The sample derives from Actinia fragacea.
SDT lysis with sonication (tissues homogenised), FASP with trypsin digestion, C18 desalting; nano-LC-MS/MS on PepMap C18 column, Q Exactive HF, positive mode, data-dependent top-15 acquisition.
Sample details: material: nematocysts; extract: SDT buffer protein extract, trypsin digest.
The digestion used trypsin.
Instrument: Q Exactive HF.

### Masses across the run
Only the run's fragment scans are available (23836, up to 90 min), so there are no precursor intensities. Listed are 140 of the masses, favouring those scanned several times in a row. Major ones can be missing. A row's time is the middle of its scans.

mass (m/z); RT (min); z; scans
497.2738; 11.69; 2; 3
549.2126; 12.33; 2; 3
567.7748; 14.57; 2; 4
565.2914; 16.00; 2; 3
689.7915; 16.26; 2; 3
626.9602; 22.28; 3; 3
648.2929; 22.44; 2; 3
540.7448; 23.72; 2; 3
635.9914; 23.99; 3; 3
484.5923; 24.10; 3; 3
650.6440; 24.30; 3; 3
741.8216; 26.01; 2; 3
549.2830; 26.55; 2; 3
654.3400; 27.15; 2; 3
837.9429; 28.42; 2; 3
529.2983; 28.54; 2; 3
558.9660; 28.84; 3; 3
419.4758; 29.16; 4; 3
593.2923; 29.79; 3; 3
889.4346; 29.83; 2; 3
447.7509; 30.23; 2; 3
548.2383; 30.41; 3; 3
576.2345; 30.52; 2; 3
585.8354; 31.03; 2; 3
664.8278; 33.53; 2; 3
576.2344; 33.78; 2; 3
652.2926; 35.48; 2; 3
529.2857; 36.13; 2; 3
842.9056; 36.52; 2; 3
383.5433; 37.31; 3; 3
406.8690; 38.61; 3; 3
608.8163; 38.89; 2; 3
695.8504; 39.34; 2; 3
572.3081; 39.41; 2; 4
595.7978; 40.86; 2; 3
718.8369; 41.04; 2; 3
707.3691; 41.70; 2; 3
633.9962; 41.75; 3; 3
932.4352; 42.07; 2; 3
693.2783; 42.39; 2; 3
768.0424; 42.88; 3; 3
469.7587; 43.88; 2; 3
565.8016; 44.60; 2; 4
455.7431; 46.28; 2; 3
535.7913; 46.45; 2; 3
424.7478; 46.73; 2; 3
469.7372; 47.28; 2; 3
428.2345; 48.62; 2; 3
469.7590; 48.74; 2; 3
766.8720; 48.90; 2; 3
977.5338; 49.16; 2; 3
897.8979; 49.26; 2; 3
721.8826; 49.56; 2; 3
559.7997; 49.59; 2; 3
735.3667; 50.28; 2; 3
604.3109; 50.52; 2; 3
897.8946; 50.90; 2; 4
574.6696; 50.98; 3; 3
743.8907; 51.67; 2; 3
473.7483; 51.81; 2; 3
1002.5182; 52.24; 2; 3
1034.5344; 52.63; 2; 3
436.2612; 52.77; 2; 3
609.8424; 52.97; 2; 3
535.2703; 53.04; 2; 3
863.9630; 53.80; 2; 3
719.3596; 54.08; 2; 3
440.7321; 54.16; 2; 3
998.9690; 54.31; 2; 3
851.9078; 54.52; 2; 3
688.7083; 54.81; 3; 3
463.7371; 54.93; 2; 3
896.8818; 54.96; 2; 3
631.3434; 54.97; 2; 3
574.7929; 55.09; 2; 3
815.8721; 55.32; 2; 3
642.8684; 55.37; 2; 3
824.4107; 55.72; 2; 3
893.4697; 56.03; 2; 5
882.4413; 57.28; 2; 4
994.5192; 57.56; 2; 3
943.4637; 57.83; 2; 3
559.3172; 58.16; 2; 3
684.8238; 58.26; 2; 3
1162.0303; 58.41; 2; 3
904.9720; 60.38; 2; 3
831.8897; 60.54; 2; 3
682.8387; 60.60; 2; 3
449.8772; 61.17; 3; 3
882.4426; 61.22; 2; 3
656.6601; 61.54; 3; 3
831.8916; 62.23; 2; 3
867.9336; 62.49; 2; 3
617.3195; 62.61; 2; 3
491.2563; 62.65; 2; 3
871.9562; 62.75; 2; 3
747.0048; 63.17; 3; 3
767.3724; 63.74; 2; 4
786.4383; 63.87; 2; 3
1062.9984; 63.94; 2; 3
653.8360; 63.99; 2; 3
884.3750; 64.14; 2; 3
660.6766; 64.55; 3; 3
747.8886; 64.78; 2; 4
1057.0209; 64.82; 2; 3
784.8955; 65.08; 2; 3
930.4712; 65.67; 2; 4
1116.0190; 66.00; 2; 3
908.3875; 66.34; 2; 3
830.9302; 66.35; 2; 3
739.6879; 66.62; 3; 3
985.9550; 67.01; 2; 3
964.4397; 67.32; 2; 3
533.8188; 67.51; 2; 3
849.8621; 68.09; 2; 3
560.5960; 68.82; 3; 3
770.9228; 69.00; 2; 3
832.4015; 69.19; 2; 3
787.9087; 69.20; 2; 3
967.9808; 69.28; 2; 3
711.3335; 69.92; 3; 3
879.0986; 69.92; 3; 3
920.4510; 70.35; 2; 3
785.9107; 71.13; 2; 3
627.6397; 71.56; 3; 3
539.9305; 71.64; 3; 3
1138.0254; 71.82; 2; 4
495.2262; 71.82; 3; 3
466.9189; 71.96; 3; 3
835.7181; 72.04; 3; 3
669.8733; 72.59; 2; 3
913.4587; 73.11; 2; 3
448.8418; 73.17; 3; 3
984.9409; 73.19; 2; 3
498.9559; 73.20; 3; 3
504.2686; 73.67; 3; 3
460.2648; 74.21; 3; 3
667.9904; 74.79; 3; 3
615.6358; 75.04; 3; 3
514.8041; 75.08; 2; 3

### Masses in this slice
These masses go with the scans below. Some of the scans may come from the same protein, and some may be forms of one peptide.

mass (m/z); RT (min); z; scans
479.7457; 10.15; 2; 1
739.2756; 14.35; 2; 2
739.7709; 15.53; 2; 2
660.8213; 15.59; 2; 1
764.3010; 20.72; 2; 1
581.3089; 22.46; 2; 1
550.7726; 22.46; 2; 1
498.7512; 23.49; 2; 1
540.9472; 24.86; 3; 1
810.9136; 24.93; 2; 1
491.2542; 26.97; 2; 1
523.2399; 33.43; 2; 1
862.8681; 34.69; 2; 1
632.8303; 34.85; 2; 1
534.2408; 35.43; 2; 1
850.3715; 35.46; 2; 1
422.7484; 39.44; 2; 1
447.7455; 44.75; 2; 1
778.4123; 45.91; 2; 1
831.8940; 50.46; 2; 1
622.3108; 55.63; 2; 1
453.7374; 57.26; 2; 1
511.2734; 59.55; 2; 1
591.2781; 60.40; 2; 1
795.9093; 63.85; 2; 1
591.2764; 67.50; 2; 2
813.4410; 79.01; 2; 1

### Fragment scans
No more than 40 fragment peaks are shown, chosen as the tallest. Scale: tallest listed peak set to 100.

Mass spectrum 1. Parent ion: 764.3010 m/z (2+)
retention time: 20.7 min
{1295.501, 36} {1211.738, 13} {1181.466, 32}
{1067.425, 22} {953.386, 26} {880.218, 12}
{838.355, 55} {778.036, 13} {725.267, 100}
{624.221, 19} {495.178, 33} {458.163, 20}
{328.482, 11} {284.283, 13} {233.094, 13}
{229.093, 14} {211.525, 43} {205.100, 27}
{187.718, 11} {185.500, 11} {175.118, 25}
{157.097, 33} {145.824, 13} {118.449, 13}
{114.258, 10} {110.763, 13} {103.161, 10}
Best match: TMNNNDITEC(+57.02)C(+57.02)R
P(correct): 0.99
From: D-glutamate cyclase, mitochondrial-like (LOC116306892, A0A6P8J4G5, Actinia tenebrosa)
Annotated peaks: y_1+ at 175.12 | a_2+ at 205.10 | internal-NN at 229.09 | b_2+ at 233.09 | internal-NNND at 458.16 | y_3+ at 495.18 | y_4+ at 624.22 | y_5+ at 725.27 | y_6+ at 838.36 | y_7+ at 953.39 | y_8+ at 1067.43 | y_9+ at 1181.47 | y_10+ at 1295.50

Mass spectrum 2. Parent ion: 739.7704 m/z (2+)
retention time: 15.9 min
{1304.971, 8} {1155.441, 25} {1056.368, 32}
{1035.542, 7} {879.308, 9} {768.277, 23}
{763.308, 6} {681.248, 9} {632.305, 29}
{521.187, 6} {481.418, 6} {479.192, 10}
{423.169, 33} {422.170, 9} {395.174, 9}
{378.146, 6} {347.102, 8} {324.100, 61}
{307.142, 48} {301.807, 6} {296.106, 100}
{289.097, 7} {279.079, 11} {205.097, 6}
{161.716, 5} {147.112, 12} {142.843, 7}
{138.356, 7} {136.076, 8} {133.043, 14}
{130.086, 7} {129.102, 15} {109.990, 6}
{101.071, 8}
Best match: C(+57.02)YVC(+57.02)QSSDGN(+0.98)C(+57.02)K
P(correct): 0.99
From: CD59 glycoprotein-like (LOC116291007, A0A6P8HMV9, Actinia tenebrosa)
Annotated peaks: Q immonium at 101.07 | y_1-H2O+ at 129.10 | y_1-NH3+ at 130.09 | a_1+ at 133.04 | Y immonium at 136.08 | y_1+ at 147.11 | internal-C(+57.02)Q at 289.10 | a_2+ at 296.11 | y_2+ at 307.14 | b_2+ at 324.10 | a_3+ at 395.17 | y_3+ at 422.17 | b_3+ at 423.17 | y_4+ at 479.19 | y_6+ at 681.25 | y_7+ at 768.28 | y_8-NH3+ at 879.31 | y_9+ at 1056.37 | y_10+ at 1155.44

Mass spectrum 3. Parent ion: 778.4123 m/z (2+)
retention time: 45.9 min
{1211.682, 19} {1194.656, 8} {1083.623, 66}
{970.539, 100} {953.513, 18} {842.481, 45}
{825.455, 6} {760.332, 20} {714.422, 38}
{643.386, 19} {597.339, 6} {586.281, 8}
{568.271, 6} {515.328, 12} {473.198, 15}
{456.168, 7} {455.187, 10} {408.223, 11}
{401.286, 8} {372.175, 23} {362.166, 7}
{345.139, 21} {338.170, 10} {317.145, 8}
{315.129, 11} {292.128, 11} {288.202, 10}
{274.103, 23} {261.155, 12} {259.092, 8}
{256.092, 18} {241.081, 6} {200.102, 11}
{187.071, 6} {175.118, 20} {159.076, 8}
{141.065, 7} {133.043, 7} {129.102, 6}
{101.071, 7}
Best match: GTDAQIQQAQNLIR
P(correct): 0.99
From: Far upstream element-binding protein 3-like isoform X1 (LOC116290080, A0A6P8H924, Actinia tenebrosa)
Annotated peaks: Q immonium at 101.07 | b_2-H2O+ at 141.07 | b_2+ at 159.08 | y_1+ at 175.12 | internal-DA at 187.07 | internal-AQ at 200.10 | b_3-H2O+ at 256.09 | b_3+ at 274.10 | y_2+ at 288.20 | internal-DAQ at 315.13 | a_4+ at 317.15 | b_4+ at 345.14 | y_3+ at 401.29 | b_5-H2O+ at 455.19 | b_5-NH3+ at 456.17 | b_5+ at 473.20 | y_4+ at 515.33 | b_6-H2O+ at 568.27 | b_6+ at 586.28 | y_5+ at 643.39 | y_6+ at 714.42 | y_7-NH3+ at 825.46 | y_7+ at 842.48 | y_8-NH3+ at 953.51 | y_8+ at 970.54 | y_9+ at 1083.62 | y_10-NH3+ at 1194.66 | y_10+ at 1211.68

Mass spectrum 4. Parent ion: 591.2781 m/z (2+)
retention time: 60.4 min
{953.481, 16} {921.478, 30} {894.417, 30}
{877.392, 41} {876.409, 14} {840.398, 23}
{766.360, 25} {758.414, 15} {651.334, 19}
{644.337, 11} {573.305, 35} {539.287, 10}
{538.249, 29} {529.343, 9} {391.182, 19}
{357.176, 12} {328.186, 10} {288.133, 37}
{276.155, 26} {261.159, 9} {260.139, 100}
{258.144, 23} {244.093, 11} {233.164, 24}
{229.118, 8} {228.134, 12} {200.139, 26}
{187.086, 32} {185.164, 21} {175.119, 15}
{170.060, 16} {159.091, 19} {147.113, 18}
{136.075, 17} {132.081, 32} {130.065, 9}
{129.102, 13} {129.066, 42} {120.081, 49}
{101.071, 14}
Best match: TWQDIFDEK
P(correct): 0.99
From: Drebrin-like protein B (LOC116297894, A0A6P8I2N6, Actinia tenebrosa)
Annotated peaks: Q immonium at 101.07 | F immonium at 120.08 | y_1-H2O+ at 129.10 | y_1+ at 147.11 | W immonium at 159.09 | internal-DI at 229.12 | internal-IF-CO at 233.16 | internal-QD at 244.09 | y_2-H2O+ at 258.14 | a_2+ at 260.14 | internal-IF at 261.16 | y_2+ at 276.16 | b_2+ at 288.13 | internal-QDI at 357.18 | y_3+ at 391.18 | y_4+ at 538.25 | y_5+ at 651.33 | y_6+ at 766.36 | y_7-H2O+ at 876.41 | y_7-NH3+ at 877.39 | y_7+ at 894.42

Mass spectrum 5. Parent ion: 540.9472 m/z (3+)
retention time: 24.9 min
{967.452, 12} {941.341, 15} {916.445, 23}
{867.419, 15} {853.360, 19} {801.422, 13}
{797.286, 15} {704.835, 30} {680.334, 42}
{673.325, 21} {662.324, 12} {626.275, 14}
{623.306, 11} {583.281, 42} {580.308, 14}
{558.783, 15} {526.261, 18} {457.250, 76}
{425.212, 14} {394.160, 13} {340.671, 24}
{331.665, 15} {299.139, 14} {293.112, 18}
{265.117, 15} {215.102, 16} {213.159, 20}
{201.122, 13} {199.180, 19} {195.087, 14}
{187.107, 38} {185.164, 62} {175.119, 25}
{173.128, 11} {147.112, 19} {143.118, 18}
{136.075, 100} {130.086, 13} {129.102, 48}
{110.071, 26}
Best match: IVYETVDKTDPNAR
P(correct): 0.99
From: Uncharacterized protein LOC116293369 (LOC116293369, A0A6P8HJT9, Actinia tenebrosa)
Annotated peaks: Y immonium at 136.08 | internal-TV-CO at 173.13 | y_1+ at 175.12 | a_2+ at 185.16 | internal-VD-CO at 187.11 | internal-TV at 201.12 | b_2+ at 213.16 | internal-VD at 215.10 | internal-YE-CO at 265.12 | internal-YE at 293.11 | internal-YET at 394.16 | y_4+ at 457.25 | y_10++ at 558.78 | y_11++ at 623.31 | y_6+ at 673.33 | y_12++ at 704.84 | y_7+ at 801.42 | y_8+ at 916.45
Probably co-isolated: YYGHSMSDPGTSYR, 3+, precursor 540.90. Ions: y_3+ at 425.21 | y_4+ at 526.26 | y_5+ at 583.28 | y_6+ at 680.33 | b_8+ at 941.34

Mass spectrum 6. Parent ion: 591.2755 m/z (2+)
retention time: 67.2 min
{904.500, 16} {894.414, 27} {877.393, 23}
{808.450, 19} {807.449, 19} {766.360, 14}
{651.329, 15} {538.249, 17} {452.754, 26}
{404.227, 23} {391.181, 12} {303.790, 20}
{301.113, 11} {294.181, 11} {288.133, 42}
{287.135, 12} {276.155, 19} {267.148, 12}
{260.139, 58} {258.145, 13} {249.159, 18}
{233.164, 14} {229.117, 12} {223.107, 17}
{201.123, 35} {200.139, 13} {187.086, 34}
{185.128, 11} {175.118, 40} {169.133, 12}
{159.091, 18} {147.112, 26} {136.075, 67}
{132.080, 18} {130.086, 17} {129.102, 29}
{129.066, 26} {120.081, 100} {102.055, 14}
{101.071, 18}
The same precursor as scan 4, but 7 min later. The peaks in common include that scan's b_2+, y_1+, y_2+, y_3+, y_4+, y_5+, y_6+ and y_7+.
Best match: TWQDIFDEK
P(correct): 0.99
From: Drebrin-like protein B (LOC116297894, A0A6P8I2N6, Actinia tenebrosa)
Annotated peaks: Q immonium at 101.07 | E immonium at 102.06 | F immonium at 120.08 | y_1-H2O+ at 129.10 | y_1-NH3+ at 130.09 | y_1+ at 147.11 | W immonium at 159.09 | internal-DI-CO at 201.12 | internal-DI at 229.12 | y_2-H2O+ at 258.15 | a_2+ at 260.14 | y_2+ at 276.16 | b_2+ at 288.13 | y_3+ at 391.18 | y_4+ at 538.25 | y_5+ at 651.33 | y_6+ at 766.36 | y_7-NH3+ at 877.39 | y_7+ at 894.41

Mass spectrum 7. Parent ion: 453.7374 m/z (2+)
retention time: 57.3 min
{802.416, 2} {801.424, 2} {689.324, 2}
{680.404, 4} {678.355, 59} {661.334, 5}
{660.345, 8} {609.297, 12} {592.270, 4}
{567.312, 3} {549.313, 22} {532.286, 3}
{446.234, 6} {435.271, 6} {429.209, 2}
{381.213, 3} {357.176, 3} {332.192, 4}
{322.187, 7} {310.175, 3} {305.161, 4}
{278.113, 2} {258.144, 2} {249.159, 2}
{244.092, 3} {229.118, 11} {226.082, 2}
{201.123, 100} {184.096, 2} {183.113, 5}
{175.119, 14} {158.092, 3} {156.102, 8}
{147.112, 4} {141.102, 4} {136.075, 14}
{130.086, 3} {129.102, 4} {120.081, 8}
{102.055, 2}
Best match: DIENLFR
P(correct): 0.99
From: Drebrin-like protein B (LOC116297894, A0A6P8I2N6, Actinia tenebrosa)
Annotated peaks: E immonium at 102.06 | F immonium at 120.08 | y_1-NH3+ at 158.09 | y_1+ at 175.12 | a_2+ at 201.12 | internal-EN-H2O at 226.08 | b_2+ at 229.12 | internal-EN at 244.09 | y_2-NH3+ at 305.16 | y_2+ at 322.19 | internal-IEN at 357.18 | y_3+ at 435.27 | y_4-NH3+ at 532.29 | y_4+ at 549.31 | y_5-H2O+ at 660.35 | y_5-NH3+ at 661.33 | y_5+ at 678.36

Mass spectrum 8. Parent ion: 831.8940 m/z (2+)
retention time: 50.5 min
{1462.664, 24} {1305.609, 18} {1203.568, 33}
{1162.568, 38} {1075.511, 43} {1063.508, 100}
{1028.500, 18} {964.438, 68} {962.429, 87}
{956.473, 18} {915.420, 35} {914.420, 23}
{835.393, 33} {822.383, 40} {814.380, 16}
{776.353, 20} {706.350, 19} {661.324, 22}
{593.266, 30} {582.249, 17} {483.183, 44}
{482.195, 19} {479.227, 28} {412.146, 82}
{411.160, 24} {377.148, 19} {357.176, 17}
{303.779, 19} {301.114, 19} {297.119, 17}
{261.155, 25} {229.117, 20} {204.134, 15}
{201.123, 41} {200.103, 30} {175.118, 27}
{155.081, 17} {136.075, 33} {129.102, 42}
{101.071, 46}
Best match: QANDAVVEEINSMGGK via the M+1 peak
P(correct): 0.99
From: Epidermal retinol dehydrogenase 2-like (LOC116297633, A0A6P8HZE5, Actinia tenebrosa)
Annotated peaks: a_1+ at 101.07 | y_1-H2O+ at 129.10 | b_2+ at 200.10 | internal-VE-CO at 201.12 | y_2+ at 204.13 | internal-VE at 229.12 | y_3+ at 261.16 | b_3-NH3+ at 297.12 | internal-AND at 301.11 | internal-EIN at 357.18 | b_4-H2O+ at 411.16 | b_4-NH3+ at 412.15 | y_5+ at 479.23 | b_5-H2O+ at 482.20 | b_5-NH3+ at 483.18 | b_6-NH3+ at 582.25 | y_6+ at 593.27 | y_7+ at 706.35 | prec-H2O++ at 822.38 | y_8+ at 835.39 | y_9+ at 964.44 | y_10+ at 1063.51 | y_11+ at 1162.57 | y_14+ at 1462.66

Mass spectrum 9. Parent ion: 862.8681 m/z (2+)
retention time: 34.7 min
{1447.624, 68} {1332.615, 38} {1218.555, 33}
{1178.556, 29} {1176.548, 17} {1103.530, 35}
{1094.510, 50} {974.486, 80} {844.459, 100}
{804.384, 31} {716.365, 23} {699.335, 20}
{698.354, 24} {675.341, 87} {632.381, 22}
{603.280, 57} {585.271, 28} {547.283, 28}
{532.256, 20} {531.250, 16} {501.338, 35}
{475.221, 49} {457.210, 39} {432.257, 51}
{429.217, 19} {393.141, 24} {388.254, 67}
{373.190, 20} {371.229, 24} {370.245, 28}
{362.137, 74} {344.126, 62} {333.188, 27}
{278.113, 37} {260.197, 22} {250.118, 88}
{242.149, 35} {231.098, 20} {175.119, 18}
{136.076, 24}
Best match: NYDNDELGEGADVSAR
P(correct): 0.99
From: Uncharacterized protein LOC116293369 (LOC116293369, A0A6P8HJT9, Actinia tenebrosa)
Annotated peaks: Y immonium at 136.08 | y_1+ at 175.12 | a_2+ at 250.12 | b_2+ at 278.11 | y_3+ at 333.19 | b_3+ at 393.14 | y_4+ at 432.26 | y_5+ at 547.28 | y_7+ at 675.34 | y_8+ at 804.38 | y_10+ at 974.49 | y_11+ at 1103.53 | y_12+ at 1218.56 | y_13+ at 1332.62 | y_14+ at 1447.62

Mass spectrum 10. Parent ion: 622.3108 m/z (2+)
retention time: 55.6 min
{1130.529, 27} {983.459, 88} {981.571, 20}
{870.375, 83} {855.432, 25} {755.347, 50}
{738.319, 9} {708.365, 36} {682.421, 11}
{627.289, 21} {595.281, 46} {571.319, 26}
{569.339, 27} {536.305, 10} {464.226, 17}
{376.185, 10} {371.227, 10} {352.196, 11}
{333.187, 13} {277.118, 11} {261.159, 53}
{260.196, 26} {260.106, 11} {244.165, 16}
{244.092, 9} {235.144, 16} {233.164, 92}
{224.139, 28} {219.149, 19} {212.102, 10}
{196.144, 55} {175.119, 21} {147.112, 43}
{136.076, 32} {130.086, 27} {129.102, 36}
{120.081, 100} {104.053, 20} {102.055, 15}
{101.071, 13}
Best match: IFIDQYMASR
P(correct): 0.99
From: Protein diaphanous homolog 2-like isoform X1 (LOC116294643, A0A6P8HZV1, Actinia tenebrosa)
Annotated peaks: Q immonium at 101.07 | M immonium at 104.05 | F immonium at 120.08 | Y immonium at 136.08 | y_1+ at 175.12 | a_2+ at 233.16 | internal-DQ at 244.09 | b_2+ at 261.16 | y_3+ at 333.19 | internal-FID at 376.19 | y_4+ at 464.23 | y_5+ at 627.29 | y_6-NH3+ at 738.32 | y_6+ at 755.35 | y_7+ at 870.38 | y_8+ at 983.46 | y_9+ at 1130.53

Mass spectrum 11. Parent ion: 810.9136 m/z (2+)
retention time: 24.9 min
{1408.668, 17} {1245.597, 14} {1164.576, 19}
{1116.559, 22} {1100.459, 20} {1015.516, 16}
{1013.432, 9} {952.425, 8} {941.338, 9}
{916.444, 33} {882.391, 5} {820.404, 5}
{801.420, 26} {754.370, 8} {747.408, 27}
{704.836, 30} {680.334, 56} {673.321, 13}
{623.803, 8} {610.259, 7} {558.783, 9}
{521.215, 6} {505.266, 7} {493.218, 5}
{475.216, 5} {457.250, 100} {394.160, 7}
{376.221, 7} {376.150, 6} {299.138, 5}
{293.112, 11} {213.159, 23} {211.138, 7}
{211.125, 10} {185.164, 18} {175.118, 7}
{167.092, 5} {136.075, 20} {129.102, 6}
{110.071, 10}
Same neutral mass as scan 5, at another charge and at about the same time. Recurring here: that scan's b_2+, y_1+, y_4+, y_6+, y_7+, y_8+, y_10++ and y_12++.
Best match: IVYETVDKTDPNAR
P(correct): 0.99
From: Uncharacterized protein LOC116293369 (LOC116293369, A0A6P8HJT9, Actinia tenebrosa)
Annotated peaks: Y immonium at 136.08 | y_1+ at 175.12 | a_2+ at 185.16 | b_2+ at 213.16 | internal-YE at 293.11 | internal-YET-H2O at 376.15 | b_3+ at 376.22 | internal-YET at 394.16 | y_4+ at 457.25 | b_4+ at 505.27 | y_10++ at 558.78 | y_6+ at 673.32 | y_12++ at 704.84 | y_13++ at 754.37 | y_7+ at 801.42 | b_7+ at 820.40 | y_8+ at 916.44 | y_9+ at 1015.52 | y_10+ at 1116.56 | b_10+ at 1164.58 | y_11+ at 1245.60 | y_12+ at 1408.67
Probably co-isolated: YYGHSMSDPGTSYR, 2+, precursor 810.84. Ions: b_4+ at 521.22 | y_6+ at 680.33 | y_8+ at 882.39 | b_8+ at 941.34 | y_9+ at 1013.43 | y_10+ at 1100.46

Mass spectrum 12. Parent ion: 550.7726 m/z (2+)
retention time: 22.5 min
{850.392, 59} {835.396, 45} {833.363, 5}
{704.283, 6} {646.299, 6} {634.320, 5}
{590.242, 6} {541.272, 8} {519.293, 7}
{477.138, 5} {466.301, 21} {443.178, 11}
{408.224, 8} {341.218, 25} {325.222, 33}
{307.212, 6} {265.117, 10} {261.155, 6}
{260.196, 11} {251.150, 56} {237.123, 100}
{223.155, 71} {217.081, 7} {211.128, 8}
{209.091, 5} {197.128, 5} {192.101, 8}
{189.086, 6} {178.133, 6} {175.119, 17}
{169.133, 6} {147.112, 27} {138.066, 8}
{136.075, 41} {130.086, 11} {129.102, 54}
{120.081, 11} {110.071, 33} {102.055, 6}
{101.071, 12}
Best match: HLPTEDFNK
P(correct): 0.99
From: Protein diaphanous homolog 2-like isoform X1 (LOC116294643, A0A6P8HZV1, Actinia tenebrosa)
Annotated peaks: E immonium at 102.06 | H immonium at 110.07 | F immonium at 120.08 | y_1-H2O+ at 129.10 | y_1-NH3+ at 130.09 | y_1+ at 147.11 | a_2+ at 223.16 | b_2+ at 251.15 | y_2+ at 261.16 | y_3+ at 408.22 | internal-PTED at 443.18 | internal-PTEDF at 590.24 | internal-PTEDFN at 704.28 | y_7-NH3+ at 833.36 | y_7+ at 850.39

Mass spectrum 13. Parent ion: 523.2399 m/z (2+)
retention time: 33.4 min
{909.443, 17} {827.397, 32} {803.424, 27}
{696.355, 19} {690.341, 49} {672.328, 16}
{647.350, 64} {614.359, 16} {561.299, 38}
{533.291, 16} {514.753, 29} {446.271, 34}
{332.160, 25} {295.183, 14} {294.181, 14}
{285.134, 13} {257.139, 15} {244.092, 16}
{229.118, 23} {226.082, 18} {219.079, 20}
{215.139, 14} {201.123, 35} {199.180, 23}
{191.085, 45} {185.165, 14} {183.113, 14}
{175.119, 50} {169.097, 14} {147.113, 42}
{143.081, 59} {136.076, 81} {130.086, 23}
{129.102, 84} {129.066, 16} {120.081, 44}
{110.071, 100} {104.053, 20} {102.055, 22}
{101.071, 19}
Best match: SMMYSGELK
P(correct): 0.85
From: Inosine-5'-monophosphate dehydrogenase (LOC116305143, A0A6P8IV62, Actinia tenebrosa)
Annotated peaks: E immonium at 102.06 | M immonium at 104.05 | y_1-H2O+ at 129.10 | y_1-NH3+ at 130.09 | Y immonium at 136.08 | y_1+ at 147.11 | a_2+ at 191.09 | b_2+ at 219.08 | y_5+ at 533.29 | y_6+ at 696.36 | y_7+ at 827.40

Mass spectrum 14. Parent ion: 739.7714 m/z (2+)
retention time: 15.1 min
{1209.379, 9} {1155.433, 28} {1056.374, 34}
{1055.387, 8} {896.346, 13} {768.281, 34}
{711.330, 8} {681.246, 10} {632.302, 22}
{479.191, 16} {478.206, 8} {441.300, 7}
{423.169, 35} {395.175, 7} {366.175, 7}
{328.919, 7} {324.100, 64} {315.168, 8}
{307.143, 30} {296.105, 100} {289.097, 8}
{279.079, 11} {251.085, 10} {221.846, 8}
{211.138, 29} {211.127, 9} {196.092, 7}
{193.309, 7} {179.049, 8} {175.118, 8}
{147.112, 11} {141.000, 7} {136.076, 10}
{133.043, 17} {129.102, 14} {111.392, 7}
The same precursor as scan 2. Recurring here: that scan's b_3+, y_1+, y_2+, y_4+, y_6+, y_7+, y_9+ and y_10+.
Best match: C(+57.02)YVC(+57.02)QSSDGN(+0.98)C(+57.02)K
P(correct): 0.95
From: CD59 glycoprotein-like (LOC116291007, A0A6P8HMV9, Actinia tenebrosa)
Annotated peaks: y_1-H2O+ at 129.10 | a_1+ at 133.04 | Y immonium at 136.08 | y_1+ at 147.11 | internal-C(+57.02)Q at 289.10 | a_2+ at 296.11 | y_2+ at 307.14 | b_2+ at 324.10 | a_3+ at 395.18 | b_3+ at 423.17 | y_4+ at 479.19 | y_6+ at 681.25 | y_7+ at 768.28 | y_8+ at 896.35 | y_9+ at 1056.37 | y_10+ at 1155.43

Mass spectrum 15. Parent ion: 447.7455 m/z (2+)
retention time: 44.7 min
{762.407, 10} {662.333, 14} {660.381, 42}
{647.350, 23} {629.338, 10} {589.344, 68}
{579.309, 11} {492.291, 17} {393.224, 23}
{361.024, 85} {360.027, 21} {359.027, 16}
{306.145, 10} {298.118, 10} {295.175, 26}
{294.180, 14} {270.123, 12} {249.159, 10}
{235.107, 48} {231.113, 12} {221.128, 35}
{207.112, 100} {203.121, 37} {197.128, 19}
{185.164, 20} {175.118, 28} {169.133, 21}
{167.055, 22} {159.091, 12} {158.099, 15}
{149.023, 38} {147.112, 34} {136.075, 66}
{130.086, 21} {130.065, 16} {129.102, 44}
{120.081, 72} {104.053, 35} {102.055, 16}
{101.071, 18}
Best match: SFAPVAFR
P(correct): 0.99
From: Phosphatidylinositol 4-phosphate 5-kinase type-1 gamma-like (LOC116303818, A0A6P8ISH1, Actinia tenebrosa)
Annotated peaks: F immonium at 120.08 | y_1+ at 175.12 | a_2+ at 207.11 | b_2+ at 235.11 | y_5++ at 295.18 | b_3+ at 306.15 | y_3+ at 393.22 | y_4+ at 492.29 | y_5+ at 589.34 | y_6+ at 660.38

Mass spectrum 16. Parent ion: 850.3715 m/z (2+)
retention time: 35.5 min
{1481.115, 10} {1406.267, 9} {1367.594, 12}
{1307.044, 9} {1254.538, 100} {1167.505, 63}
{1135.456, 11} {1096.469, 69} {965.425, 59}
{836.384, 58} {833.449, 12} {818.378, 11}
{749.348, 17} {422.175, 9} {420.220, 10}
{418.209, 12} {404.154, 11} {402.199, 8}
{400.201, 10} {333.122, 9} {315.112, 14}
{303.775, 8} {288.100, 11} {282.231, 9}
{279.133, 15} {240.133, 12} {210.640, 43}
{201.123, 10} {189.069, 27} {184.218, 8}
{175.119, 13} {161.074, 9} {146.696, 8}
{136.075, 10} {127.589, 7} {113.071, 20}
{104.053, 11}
Best match: GMGSLSAMESNTNSASR
P(correct): 0.99
From: Inosine-5'-monophosphate dehydrogenase (LOC116305143, A0A6P8IV62, Actinia tenebrosa)
Annotated peaks: M immonium at 104.05 | a_2+ at 161.07 | y_1+ at 175.12 | b_2+ at 189.07 | internal-SL at 201.12 | b_4-H2O+ at 315.11 | b_4+ at 333.12 | y_4+ at 420.22 | y_7+ at 749.35 | y_8-H2O+ at 818.38 | y_8+ at 836.38 | y_9+ at 965.43 | y_10+ at 1096.47 | y_11+ at 1167.51 | y_12+ at 1254.54

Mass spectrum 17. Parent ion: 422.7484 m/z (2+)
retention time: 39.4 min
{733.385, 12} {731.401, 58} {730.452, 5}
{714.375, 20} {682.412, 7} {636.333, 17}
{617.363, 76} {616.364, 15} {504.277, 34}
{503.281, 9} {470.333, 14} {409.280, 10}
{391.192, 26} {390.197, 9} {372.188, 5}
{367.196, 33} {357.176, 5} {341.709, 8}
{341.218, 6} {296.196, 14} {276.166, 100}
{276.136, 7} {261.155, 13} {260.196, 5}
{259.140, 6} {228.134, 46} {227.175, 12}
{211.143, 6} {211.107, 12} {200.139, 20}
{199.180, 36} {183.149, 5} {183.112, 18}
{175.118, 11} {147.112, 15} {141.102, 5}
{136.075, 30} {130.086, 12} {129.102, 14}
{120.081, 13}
Best match: INLLDTR
P(correct): 0.99
From: Uncharacterized protein LOC116293369 (LOC116293369, A0A6P8HJT9, Actinia tenebrosa)
Annotated peaks: y_1+ at 175.12 | internal-LL-CO at 199.18 | a_2+ at 200.14 | b_2-NH3+ at 211.11 | internal-LL at 227.18 | b_2+ at 228.13 | y_2-NH3+ at 259.14 | y_2+ at 276.17 | b_3+ at 341.22 | y_3+ at 391.19 | y_4+ at 504.28 | y_5+ at 617.36 | y_6-NH3+ at 714.38 | y_6+ at 731.40

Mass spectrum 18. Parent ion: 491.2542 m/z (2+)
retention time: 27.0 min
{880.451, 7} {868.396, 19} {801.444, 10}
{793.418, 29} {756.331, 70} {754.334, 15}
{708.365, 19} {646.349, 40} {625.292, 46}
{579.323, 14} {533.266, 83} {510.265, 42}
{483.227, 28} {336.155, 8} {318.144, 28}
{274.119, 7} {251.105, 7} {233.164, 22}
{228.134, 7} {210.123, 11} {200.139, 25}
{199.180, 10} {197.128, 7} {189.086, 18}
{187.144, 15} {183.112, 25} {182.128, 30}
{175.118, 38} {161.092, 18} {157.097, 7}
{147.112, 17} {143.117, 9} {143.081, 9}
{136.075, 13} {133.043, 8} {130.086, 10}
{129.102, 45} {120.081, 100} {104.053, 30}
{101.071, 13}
Best match: TSFIGTAER
P(correct): 0.99
From: Uncharacterized protein LOC116293369 (LOC116293369, A0A6P8HJT9, Actinia tenebrosa)
Annotated peaks: F immonium at 120.08 | a_2+ at 161.09 | y_1+ at 175.12 | b_2+ at 189.09 | b_3-H2O+ at 318.14 | b_3+ at 336.16 | y_5+ at 533.27 | y_6+ at 646.35 | y_7+ at 793.42 | y_8+ at 880.45

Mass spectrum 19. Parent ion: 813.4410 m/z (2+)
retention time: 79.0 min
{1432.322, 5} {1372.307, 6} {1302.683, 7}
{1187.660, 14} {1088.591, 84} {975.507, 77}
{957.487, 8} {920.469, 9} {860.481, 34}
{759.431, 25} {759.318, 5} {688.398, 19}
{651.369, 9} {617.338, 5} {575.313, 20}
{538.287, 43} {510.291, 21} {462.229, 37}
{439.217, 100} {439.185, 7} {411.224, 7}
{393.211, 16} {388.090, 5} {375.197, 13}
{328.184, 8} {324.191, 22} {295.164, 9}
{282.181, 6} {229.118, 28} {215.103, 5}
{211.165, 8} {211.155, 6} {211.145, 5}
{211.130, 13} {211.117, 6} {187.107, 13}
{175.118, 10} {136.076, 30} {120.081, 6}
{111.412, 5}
Best match: (-17.03)-QVLDVLDTALLSAER
P(correct): 0.99
From: Uncharacterized protein LOC116293369 (LOC116293369, A0A6P8HJT9, Actinia tenebrosa)
Annotated peaks: y_1+ at 175.12 | internal-DV-CO at 187.11 | internal-DV at 215.10 | internal-LD at 229.12 | b_3+ at 324.19 | internal-VLD at 328.18 | y_3+ at 375.20 | a_4+ at 411.22 | b_4+ at 439.22 | y_4+ at 462.23 | a_5+ at 510.29 | b_5+ at 538.29 | y_5+ at 575.31 | b_6+ at 651.37 | y_6+ at 688.40 | y_7+ at 759.43 | y_8+ at 860.48 | b_9-H2O+ at 920.47 | y_9+ at 975.51 | y_10+ at 1088.59 | y_11+ at 1187.66 | y_12+ at 1302.68

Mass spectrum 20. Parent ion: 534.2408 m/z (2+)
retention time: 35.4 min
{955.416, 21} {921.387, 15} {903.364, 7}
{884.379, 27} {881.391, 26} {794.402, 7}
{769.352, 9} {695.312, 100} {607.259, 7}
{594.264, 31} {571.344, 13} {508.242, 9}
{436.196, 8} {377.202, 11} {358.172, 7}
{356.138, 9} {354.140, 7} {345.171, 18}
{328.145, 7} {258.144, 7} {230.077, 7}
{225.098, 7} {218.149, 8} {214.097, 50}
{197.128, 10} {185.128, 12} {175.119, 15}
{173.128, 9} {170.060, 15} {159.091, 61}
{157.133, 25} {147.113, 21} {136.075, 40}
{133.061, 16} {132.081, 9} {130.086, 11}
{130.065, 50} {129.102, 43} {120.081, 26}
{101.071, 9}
Best match: WWTGTTC(+57.02)R
P(correct): 0.99
From: Uncharacterized protein LOC116293127 (LOC116293127, A0A6P8HN24, Actinia tenebrosa)
Annotated peaks: W immonium at 159.09 | y_1+ at 175.12 | a_2+ at 345.17 | y_3+ at 436.20 | y_5+ at 594.26 | y_6+ at 695.31 | y_7+ at 881.39

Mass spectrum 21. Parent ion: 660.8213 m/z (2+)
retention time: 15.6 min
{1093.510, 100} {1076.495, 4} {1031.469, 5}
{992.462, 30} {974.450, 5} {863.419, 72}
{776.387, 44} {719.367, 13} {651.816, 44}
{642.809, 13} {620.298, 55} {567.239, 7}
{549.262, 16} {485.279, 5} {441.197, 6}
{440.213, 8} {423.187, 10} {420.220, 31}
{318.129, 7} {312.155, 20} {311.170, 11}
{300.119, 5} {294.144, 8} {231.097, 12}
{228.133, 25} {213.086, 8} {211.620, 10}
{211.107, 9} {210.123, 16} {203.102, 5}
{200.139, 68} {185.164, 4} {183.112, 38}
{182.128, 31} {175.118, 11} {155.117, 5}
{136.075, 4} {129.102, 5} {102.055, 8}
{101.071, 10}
Best match: QVTESGVAEGSTR
P(correct): 0.99
From: Uncharacterized protein LOC116293127 (LOC116293127, A0A6P8HN24, Actinia tenebrosa)
Annotated peaks: a_1+ at 101.07 | E immonium at 102.06 | y_1+ at 175.12 | a_2+ at 200.14 | internal-TE-CO at 203.10 | b_2-H2O+ at 210.12 | b_2-NH3+ at 211.11 | internal-TE-H2O at 213.09 | b_2+ at 228.13 | internal-TE at 231.10 | internal-TES-H2O at 300.12 | b_3-H2O+ at 311.17 | b_3-NH3+ at 312.16 | internal-TES at 318.13 | y_4+ at 420.22 | b_4-H2O+ at 440.21 | b_4-NH3+ at 441.20 | y_5+ at 549.26 | y_6+ at 620.30 | prec-H2O++ at 651.82 | y_7+ at 719.37 | y_8+ at 776.39 | y_9+ at 863.42 | y_10-H2O+ at 974.45 | y_10+ at 992.46 | y_11+ at 1093.51

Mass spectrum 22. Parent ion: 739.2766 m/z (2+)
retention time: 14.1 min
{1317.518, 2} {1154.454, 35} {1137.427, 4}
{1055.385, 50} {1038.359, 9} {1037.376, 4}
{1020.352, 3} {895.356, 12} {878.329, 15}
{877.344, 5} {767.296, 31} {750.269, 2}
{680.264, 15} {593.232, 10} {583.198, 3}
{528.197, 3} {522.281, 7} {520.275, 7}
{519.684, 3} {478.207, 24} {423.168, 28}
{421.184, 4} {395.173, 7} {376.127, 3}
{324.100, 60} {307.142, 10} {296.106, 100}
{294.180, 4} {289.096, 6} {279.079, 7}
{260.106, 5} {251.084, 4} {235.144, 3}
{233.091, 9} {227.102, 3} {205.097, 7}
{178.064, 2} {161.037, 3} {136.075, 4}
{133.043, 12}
Against scan 2, the neutral mass is about 0.99 Da lighter. The peaks in common include that scan's b_2+, b_3+ and y_2+. Shifted by that mass: scan 2's y_3+ to 421.18, y_4+ to 478.21, y_6+ to 680.26, y_7+ to 767.30, y_9+ to 1055.39.
Best match: C(+57.02)YVC(+57.02)QSSDGNC(+57.02)K
P(correct): 0.99
From: CD59 glycoprotein-like (LOC116291007, A0A6P8HMV9, Actinia tenebrosa)
Annotated peaks: a_1+ at 133.04 | Y immonium at 136.08 | internal-VC(+57.02) at 260.11 | internal-C(+57.02)Q at 289.10 | a_2+ at 296.11 | y_2+ at 307.14 | b_2+ at 324.10 | internal-C(+57.02)QS at 376.13 | a_3+ at 395.17 | y_3+ at 421.18 | b_3+ at 423.17 | y_4+ at 478.21 | y_9-NH3++ at 519.68 | y_9++ at 528.20 | b_4+ at 583.20 | y_5+ at 593.23 | y_6+ at 680.26 | y_7-NH3+ at 750.27 | y_7+ at 767.30 | y_8-H2O+ at 877.34 | y_8-NH3+ at 878.33 | y_8+ at 895.36 | y_9-H2O+ at 1037.38 | y_9-NH3+ at 1038.36 | y_9+ at 1055.39 | y_10-NH3+ at 1137.43 | y_10+ at 1154.45 | y_11+ at 1317.52

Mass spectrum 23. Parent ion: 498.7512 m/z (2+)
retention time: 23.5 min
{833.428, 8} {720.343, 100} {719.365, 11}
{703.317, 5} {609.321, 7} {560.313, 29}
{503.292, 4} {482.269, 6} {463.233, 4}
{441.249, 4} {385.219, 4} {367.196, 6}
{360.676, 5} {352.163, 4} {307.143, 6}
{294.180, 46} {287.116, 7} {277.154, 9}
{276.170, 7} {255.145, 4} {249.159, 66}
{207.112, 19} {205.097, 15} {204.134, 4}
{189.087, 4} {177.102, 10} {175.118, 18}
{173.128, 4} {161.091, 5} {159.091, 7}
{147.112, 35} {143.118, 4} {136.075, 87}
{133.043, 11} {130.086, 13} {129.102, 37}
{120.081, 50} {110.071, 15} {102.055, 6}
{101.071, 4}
Best match: YIC(+57.02)GTNIR
P(correct): 0.99
From: Serine/arginine-rich splicing factor 7-like (LOC116302679, A0A6P8IND4, Actinia tenebrosa)
Annotated peaks: C(cam) immonium at 133.04 | Y immonium at 136.08 | y_1+ at 175.12 | a_2+ at 249.16 | b_2+ at 277.15 | y_6-NH3++ at 352.16 | y_6++ at 360.68 | y_3-NH3+ at 385.22 | y_4+ at 503.29 | y_5+ at 560.31 | y_6-NH3+ at 703.32 | y_6+ at 720.34 | y_7+ at 833.43

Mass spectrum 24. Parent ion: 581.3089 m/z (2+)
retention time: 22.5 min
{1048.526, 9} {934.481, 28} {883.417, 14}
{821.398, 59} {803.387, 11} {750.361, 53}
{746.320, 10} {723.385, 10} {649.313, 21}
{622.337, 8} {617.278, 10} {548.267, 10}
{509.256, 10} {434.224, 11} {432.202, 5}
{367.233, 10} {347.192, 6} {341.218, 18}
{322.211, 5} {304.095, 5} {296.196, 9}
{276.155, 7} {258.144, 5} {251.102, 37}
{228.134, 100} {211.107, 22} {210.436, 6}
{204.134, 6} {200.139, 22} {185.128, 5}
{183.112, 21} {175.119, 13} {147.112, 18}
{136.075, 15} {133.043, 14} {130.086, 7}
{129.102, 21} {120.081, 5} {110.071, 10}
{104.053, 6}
Best match: LNLATTNSAEK
P(correct): 0.99
From: Protein diaphanous homolog 2-like isoform X1 (LOC116294643, A0A6P8HZV1, Actinia tenebrosa)
Annotated peaks: y_1-H2O+ at 129.10 | y_1-NH3+ at 130.09 | y_1+ at 147.11 | internal-LA at 185.13 | a_2+ at 200.14 | b_2-NH3+ at 211.11 | b_2+ at 228.13 | y_2-H2O+ at 258.14 | y_2+ at 276.16 | b_3+ at 341.22 | y_3+ at 347.19 | y_4+ at 434.22 | y_5+ at 548.27 | y_6+ at 649.31 | y_7+ at 750.36 | y_8-H2O+ at 803.39 | y_8+ at 821.40 | y_9+ at 934.48 | y_10+ at 1048.53

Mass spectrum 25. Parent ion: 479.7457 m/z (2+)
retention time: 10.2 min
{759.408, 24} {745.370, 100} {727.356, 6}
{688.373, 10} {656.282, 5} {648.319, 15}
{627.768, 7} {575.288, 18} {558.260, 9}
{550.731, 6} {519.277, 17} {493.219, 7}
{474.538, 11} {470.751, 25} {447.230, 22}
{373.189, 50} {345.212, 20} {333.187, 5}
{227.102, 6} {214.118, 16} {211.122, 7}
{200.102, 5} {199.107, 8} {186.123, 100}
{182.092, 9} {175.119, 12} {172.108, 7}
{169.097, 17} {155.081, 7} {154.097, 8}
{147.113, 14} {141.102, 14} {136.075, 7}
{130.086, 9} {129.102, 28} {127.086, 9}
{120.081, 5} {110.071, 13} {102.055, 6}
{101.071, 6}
Best match: NVPESSPTK
P(correct): 0.99
From: Far upstream element-binding protein 3-like isoform X1 (LOC116290080, A0A6P8H924, Actinia tenebrosa)
Annotated peaks: E immonium at 102.06 | y_1-H2O+ at 129.10 | y_1-NH3+ at 130.09 | y_1+ at 147.11 | a_2+ at 186.12 | internal-PT at 199.11 | b_2+ at 214.12 | internal-PE at 227.10 | y_3+ at 345.21 | y_7++ at 373.19 | y_5+ at 519.28 | y_6+ at 648.32 | y_7-H2O+ at 727.36 | y_7+ at 745.37

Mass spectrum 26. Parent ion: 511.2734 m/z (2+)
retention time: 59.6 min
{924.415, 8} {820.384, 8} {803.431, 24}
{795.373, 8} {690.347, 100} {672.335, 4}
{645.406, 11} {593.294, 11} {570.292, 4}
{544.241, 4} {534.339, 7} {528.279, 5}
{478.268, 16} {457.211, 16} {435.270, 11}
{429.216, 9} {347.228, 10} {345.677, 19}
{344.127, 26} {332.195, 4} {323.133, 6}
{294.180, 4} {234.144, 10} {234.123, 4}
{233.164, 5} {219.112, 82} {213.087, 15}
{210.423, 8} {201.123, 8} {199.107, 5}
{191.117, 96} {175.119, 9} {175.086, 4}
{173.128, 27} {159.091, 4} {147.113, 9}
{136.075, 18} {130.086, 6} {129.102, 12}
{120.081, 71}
Best match: AFLPDMLSK
P(correct): 0.99
From: Epidermal retinol dehydrogenase 2-like (LOC116297633, A0A6P8HZE5, Actinia tenebrosa)
Annotated peaks: F immonium at 120.08 | y_1-H2O+ at 129.10 | y_1-NH3+ at 130.09 | y_1+ at 147.11 | internal-LS-CO at 173.13 | a_2+ at 191.12 | internal-LS at 201.12 | internal-PD at 213.09 | b_2+ at 219.11 | y_2+ at 234.14 | b_3+ at 332.20 | internal-PDM at 344.13 | y_6++ at 345.68 | y_3+ at 347.23 | internal-LPDM at 457.21 | y_4+ at 478.27 | internal-PDMLS at 544.24 | y_5+ at 593.29 | y_6-H2O+ at 672.34 | y_6+ at 690.35 | y_7+ at 803.43

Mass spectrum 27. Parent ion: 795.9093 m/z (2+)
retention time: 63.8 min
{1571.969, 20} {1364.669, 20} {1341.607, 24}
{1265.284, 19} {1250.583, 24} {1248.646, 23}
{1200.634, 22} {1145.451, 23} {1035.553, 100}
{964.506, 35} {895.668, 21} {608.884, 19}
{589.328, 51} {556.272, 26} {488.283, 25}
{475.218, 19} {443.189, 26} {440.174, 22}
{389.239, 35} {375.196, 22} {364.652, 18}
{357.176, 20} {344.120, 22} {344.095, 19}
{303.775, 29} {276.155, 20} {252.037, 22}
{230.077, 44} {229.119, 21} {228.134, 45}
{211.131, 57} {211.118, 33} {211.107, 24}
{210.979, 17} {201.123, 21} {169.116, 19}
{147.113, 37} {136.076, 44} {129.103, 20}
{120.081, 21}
Best match: INDNVADFITLNGGK
P(correct): 0.99
From: Melanotransferrin-like (LOC116296457, A0A6P8HY86, Actinia tenebrosa)
Annotated peaks: F immonium at 120.08 | y_1-H2O+ at 129.10 | y_1+ at 147.11 | b_2-NH3+ at 211.11 | b_2+ at 228.13 | internal-NDN at 344.12 | y_4+ at 375.20 | b_4-NH3+ at 440.17 | internal-NDNV at 443.19 | y_5+ at 488.28 | b_5+ at 556.27 | y_6+ at 589.33 | y_9+ at 964.51 | y_10+ at 1035.55 | y_12+ at 1248.65

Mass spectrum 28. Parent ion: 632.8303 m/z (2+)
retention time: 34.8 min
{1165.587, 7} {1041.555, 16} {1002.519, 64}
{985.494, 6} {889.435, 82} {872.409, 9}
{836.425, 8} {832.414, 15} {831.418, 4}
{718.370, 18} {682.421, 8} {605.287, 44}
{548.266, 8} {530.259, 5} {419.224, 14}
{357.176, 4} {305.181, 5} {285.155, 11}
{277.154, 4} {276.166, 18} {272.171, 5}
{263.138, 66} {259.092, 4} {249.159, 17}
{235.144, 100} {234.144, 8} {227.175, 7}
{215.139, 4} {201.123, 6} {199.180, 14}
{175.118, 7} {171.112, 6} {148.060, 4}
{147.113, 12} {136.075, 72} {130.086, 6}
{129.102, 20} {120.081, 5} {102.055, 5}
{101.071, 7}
Best match: VYIGNLGENASK
P(correct): 0.99
From: Serine/arginine-rich splicing factor 7-like (LOC116302679, A0A6P8IND4, Actinia tenebrosa)
Annotated peaks: E immonium at 102.06 | y_1-H2O+ at 129.10 | y_1-NH3+ at 130.09 | Y immonium at 136.08 | y_1+ at 147.11 | internal-IG at 171.11 | y_2+ at 234.14 | a_2+ at 235.14 | internal-YI-CO at 249.16 | b_2+ at 263.14 | internal-YI at 277.15 | internal-IGN at 285.16 | y_3+ at 305.18 | y_4+ at 419.22 | b_5-NH3+ at 530.26 | y_5+ at 548.27 | y_6+ at 605.29 | y_7+ at 718.37 | y_8+ at 832.41 | y_9-NH3+ at 872.41 | y_9+ at 889.44 | y_10-NH3+ at 985.49 | y_10+ at 1002.52 | y_11+ at 1165.59

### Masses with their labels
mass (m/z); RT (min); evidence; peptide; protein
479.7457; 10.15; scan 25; NVPESSPTK; Far upstream element-binding protein 3-like isoform X1 (A0A6P8H924)
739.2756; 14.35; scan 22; C(+57.02)YVC(+57.02)QSSDGNC(+57.02)K; CD59 glycoprotein-like (A0A6P8HMV9)
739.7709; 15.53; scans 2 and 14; C(+57.02)YVC(+57.02)QSSDGN(+0.98)C(+57.02)K; CD59 glycoprotein-like (A0A6P8HMV9)
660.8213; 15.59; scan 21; QVTESGVAEGSTR; Uncharacterized protein LOC116293127 (A0A6P8HN24)
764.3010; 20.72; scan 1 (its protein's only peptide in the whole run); TMNNNDITEC(+57.02)C(+57.02)R; D-glutamate cyclase, mitochondrial-like (A0A6P8J4G5) (rests on one peptide)
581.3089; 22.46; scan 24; LNLATTNSAEK; Protein diaphanous homolog 2-like isoform X1 (A0A6P8HZV1)
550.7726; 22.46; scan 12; HLPTEDFNK; Protein diaphanous homolog 2-like isoform X1 (A0A6P8HZV1)
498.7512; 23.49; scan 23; YIC(+57.02)GTNIR; Serine/arginine-rich splicing factor 7-like (A0A6P8IND4)
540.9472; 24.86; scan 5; IVYETVDKTDPNAR; Uncharacterized protein LOC116293369 (A0A6P8HJT9)
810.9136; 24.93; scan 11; IVYETVDKTDPNAR; Uncharacterized protein LOC116293369 (A0A6P8HJT9)
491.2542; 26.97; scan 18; TSFIGTAER; Uncharacterized protein LOC116293369 (A0A6P8HJT9)
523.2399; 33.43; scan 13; SMMYSGELK; Inosine-5'-monophosphate dehydrogenase (A0A6P8IV62)
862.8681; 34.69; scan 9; NYDNDELGEGADVSAR; Uncharacterized protein LOC116293369 (A0A6P8HJT9)
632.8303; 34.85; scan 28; VYIGNLGENASK; Serine/arginine-rich splicing factor 7-like (A0A6P8IND4)
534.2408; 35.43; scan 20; WWTGTTC(+57.02)R; Uncharacterized protein LOC116293127 (A0A6P8HN24)
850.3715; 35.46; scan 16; GMGSLSAMESNTNSASR; Inosine-5'-monophosphate dehydrogenase (A0A6P8IV62)
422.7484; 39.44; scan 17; INLLDTR; Uncharacterized protein LOC116293369 (A0A6P8HJT9)
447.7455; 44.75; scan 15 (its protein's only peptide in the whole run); SFAPVAFR; Phosphatidylinositol 4-phosphate 5-kinase type-1 gamma-like (A0A6P8ISH1) (rests on one peptide)
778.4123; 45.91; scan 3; GTDAQIQQAQNLIR; Far upstream element-binding protein 3-like isoform X1 (A0A6P8H924)
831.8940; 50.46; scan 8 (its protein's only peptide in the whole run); QANDAVVEEINSMGGK via the M+1 peak; Epidermal retinol dehydrogenase 2-like (A0A6P8HZE5) (rests on one peptide)
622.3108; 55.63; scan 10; IFIDQYMASR; Protein diaphanous homolog 2-like isoform X1 (A0A6P8HZV1)
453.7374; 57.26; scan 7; DIENLFR; Drebrin-like protein B (A0A6P8I2N6)
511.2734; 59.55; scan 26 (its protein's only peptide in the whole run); AFLPDMLSK; Epidermal retinol dehydrogenase 2-like (A0A6P8HZE5) (rests on one peptide)
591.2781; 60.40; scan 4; TWQDIFDEK; Drebrin-like protein B (A0A6P8I2N6)
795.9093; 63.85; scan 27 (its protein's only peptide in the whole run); INDNVADFITLNGGK; Melanotransferrin-like (A0A6P8HY86) (rests on one peptide)
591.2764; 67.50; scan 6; TWQDIFDEK; Drebrin-like protein B (A0A6P8I2N6)
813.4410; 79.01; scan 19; (-17.03)-QVLDVLDTALLSAER; Uncharacterized protein LOC116293369 (A0A6P8HJT9)

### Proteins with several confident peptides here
- Scans 3 and 25: 2 peptides of Far upstream element-binding protein 3-like isoform X1 (LOC116290080, A0A6P8H924, Actinia tenebrosa). These scans cover residues 431-439 and 445-458 of its 663 residues.
- Scans 4, 6 and 7: 2 peptides of Drebrin-like protein B (LOC116297894, A0A6P8I2N6, Actinia tenebrosa). These scans cover residues 15-23 and 103-109 of its 594 residues.
- Scans 5, 9, 11, 17, 18 and 19: 5 peptides of Uncharacterized protein LOC116293369 (LOC116293369, A0A6P8HJT9, Actinia tenebrosa). These scans cover residues 5-18, 140-148, 180-186, 216-231 and 331-345 of its 436 residues.
- Scans 8 and 26: 2 peptides of Epidermal retinol dehydrogenase 2-like (LOC116297633, A0A6P8HZE5, Actinia tenebrosa). These scans cover residues 72-87 and 155-163 of its 305 residues.
- Scans 10, 12 and 24: 3 peptides of Protein diaphanous homolog 2-like isoform X1 (LOC116294643, A0A6P8HZV1, Actinia tenebrosa). These scans cover residues 70-78, 478-488 and 983-992 of its 1141 residues.
- Scans 13 and 16: 2 peptides of Inosine-5'-monophosphate dehydrogenase (LOC116305143, A0A6P8IV62, Actinia tenebrosa). These scans cover residues 412-428 and 480-488 of its 513 residues.
- Scans 20 and 21: 2 peptides of Uncharacterized protein LOC116293127 (LOC116293127, A0A6P8HN24, Actinia tenebrosa). These scans cover residues 106-118 and 489-496 of its 1161 residues.
- Scans 23 and 28: 2 peptides of Serine/arginine-rich splicing factor 7-like (LOC116302679, A0A6P8IND4, Actinia tenebrosa). These scans cover residues 4-15 and 62-69 of its 213 residues.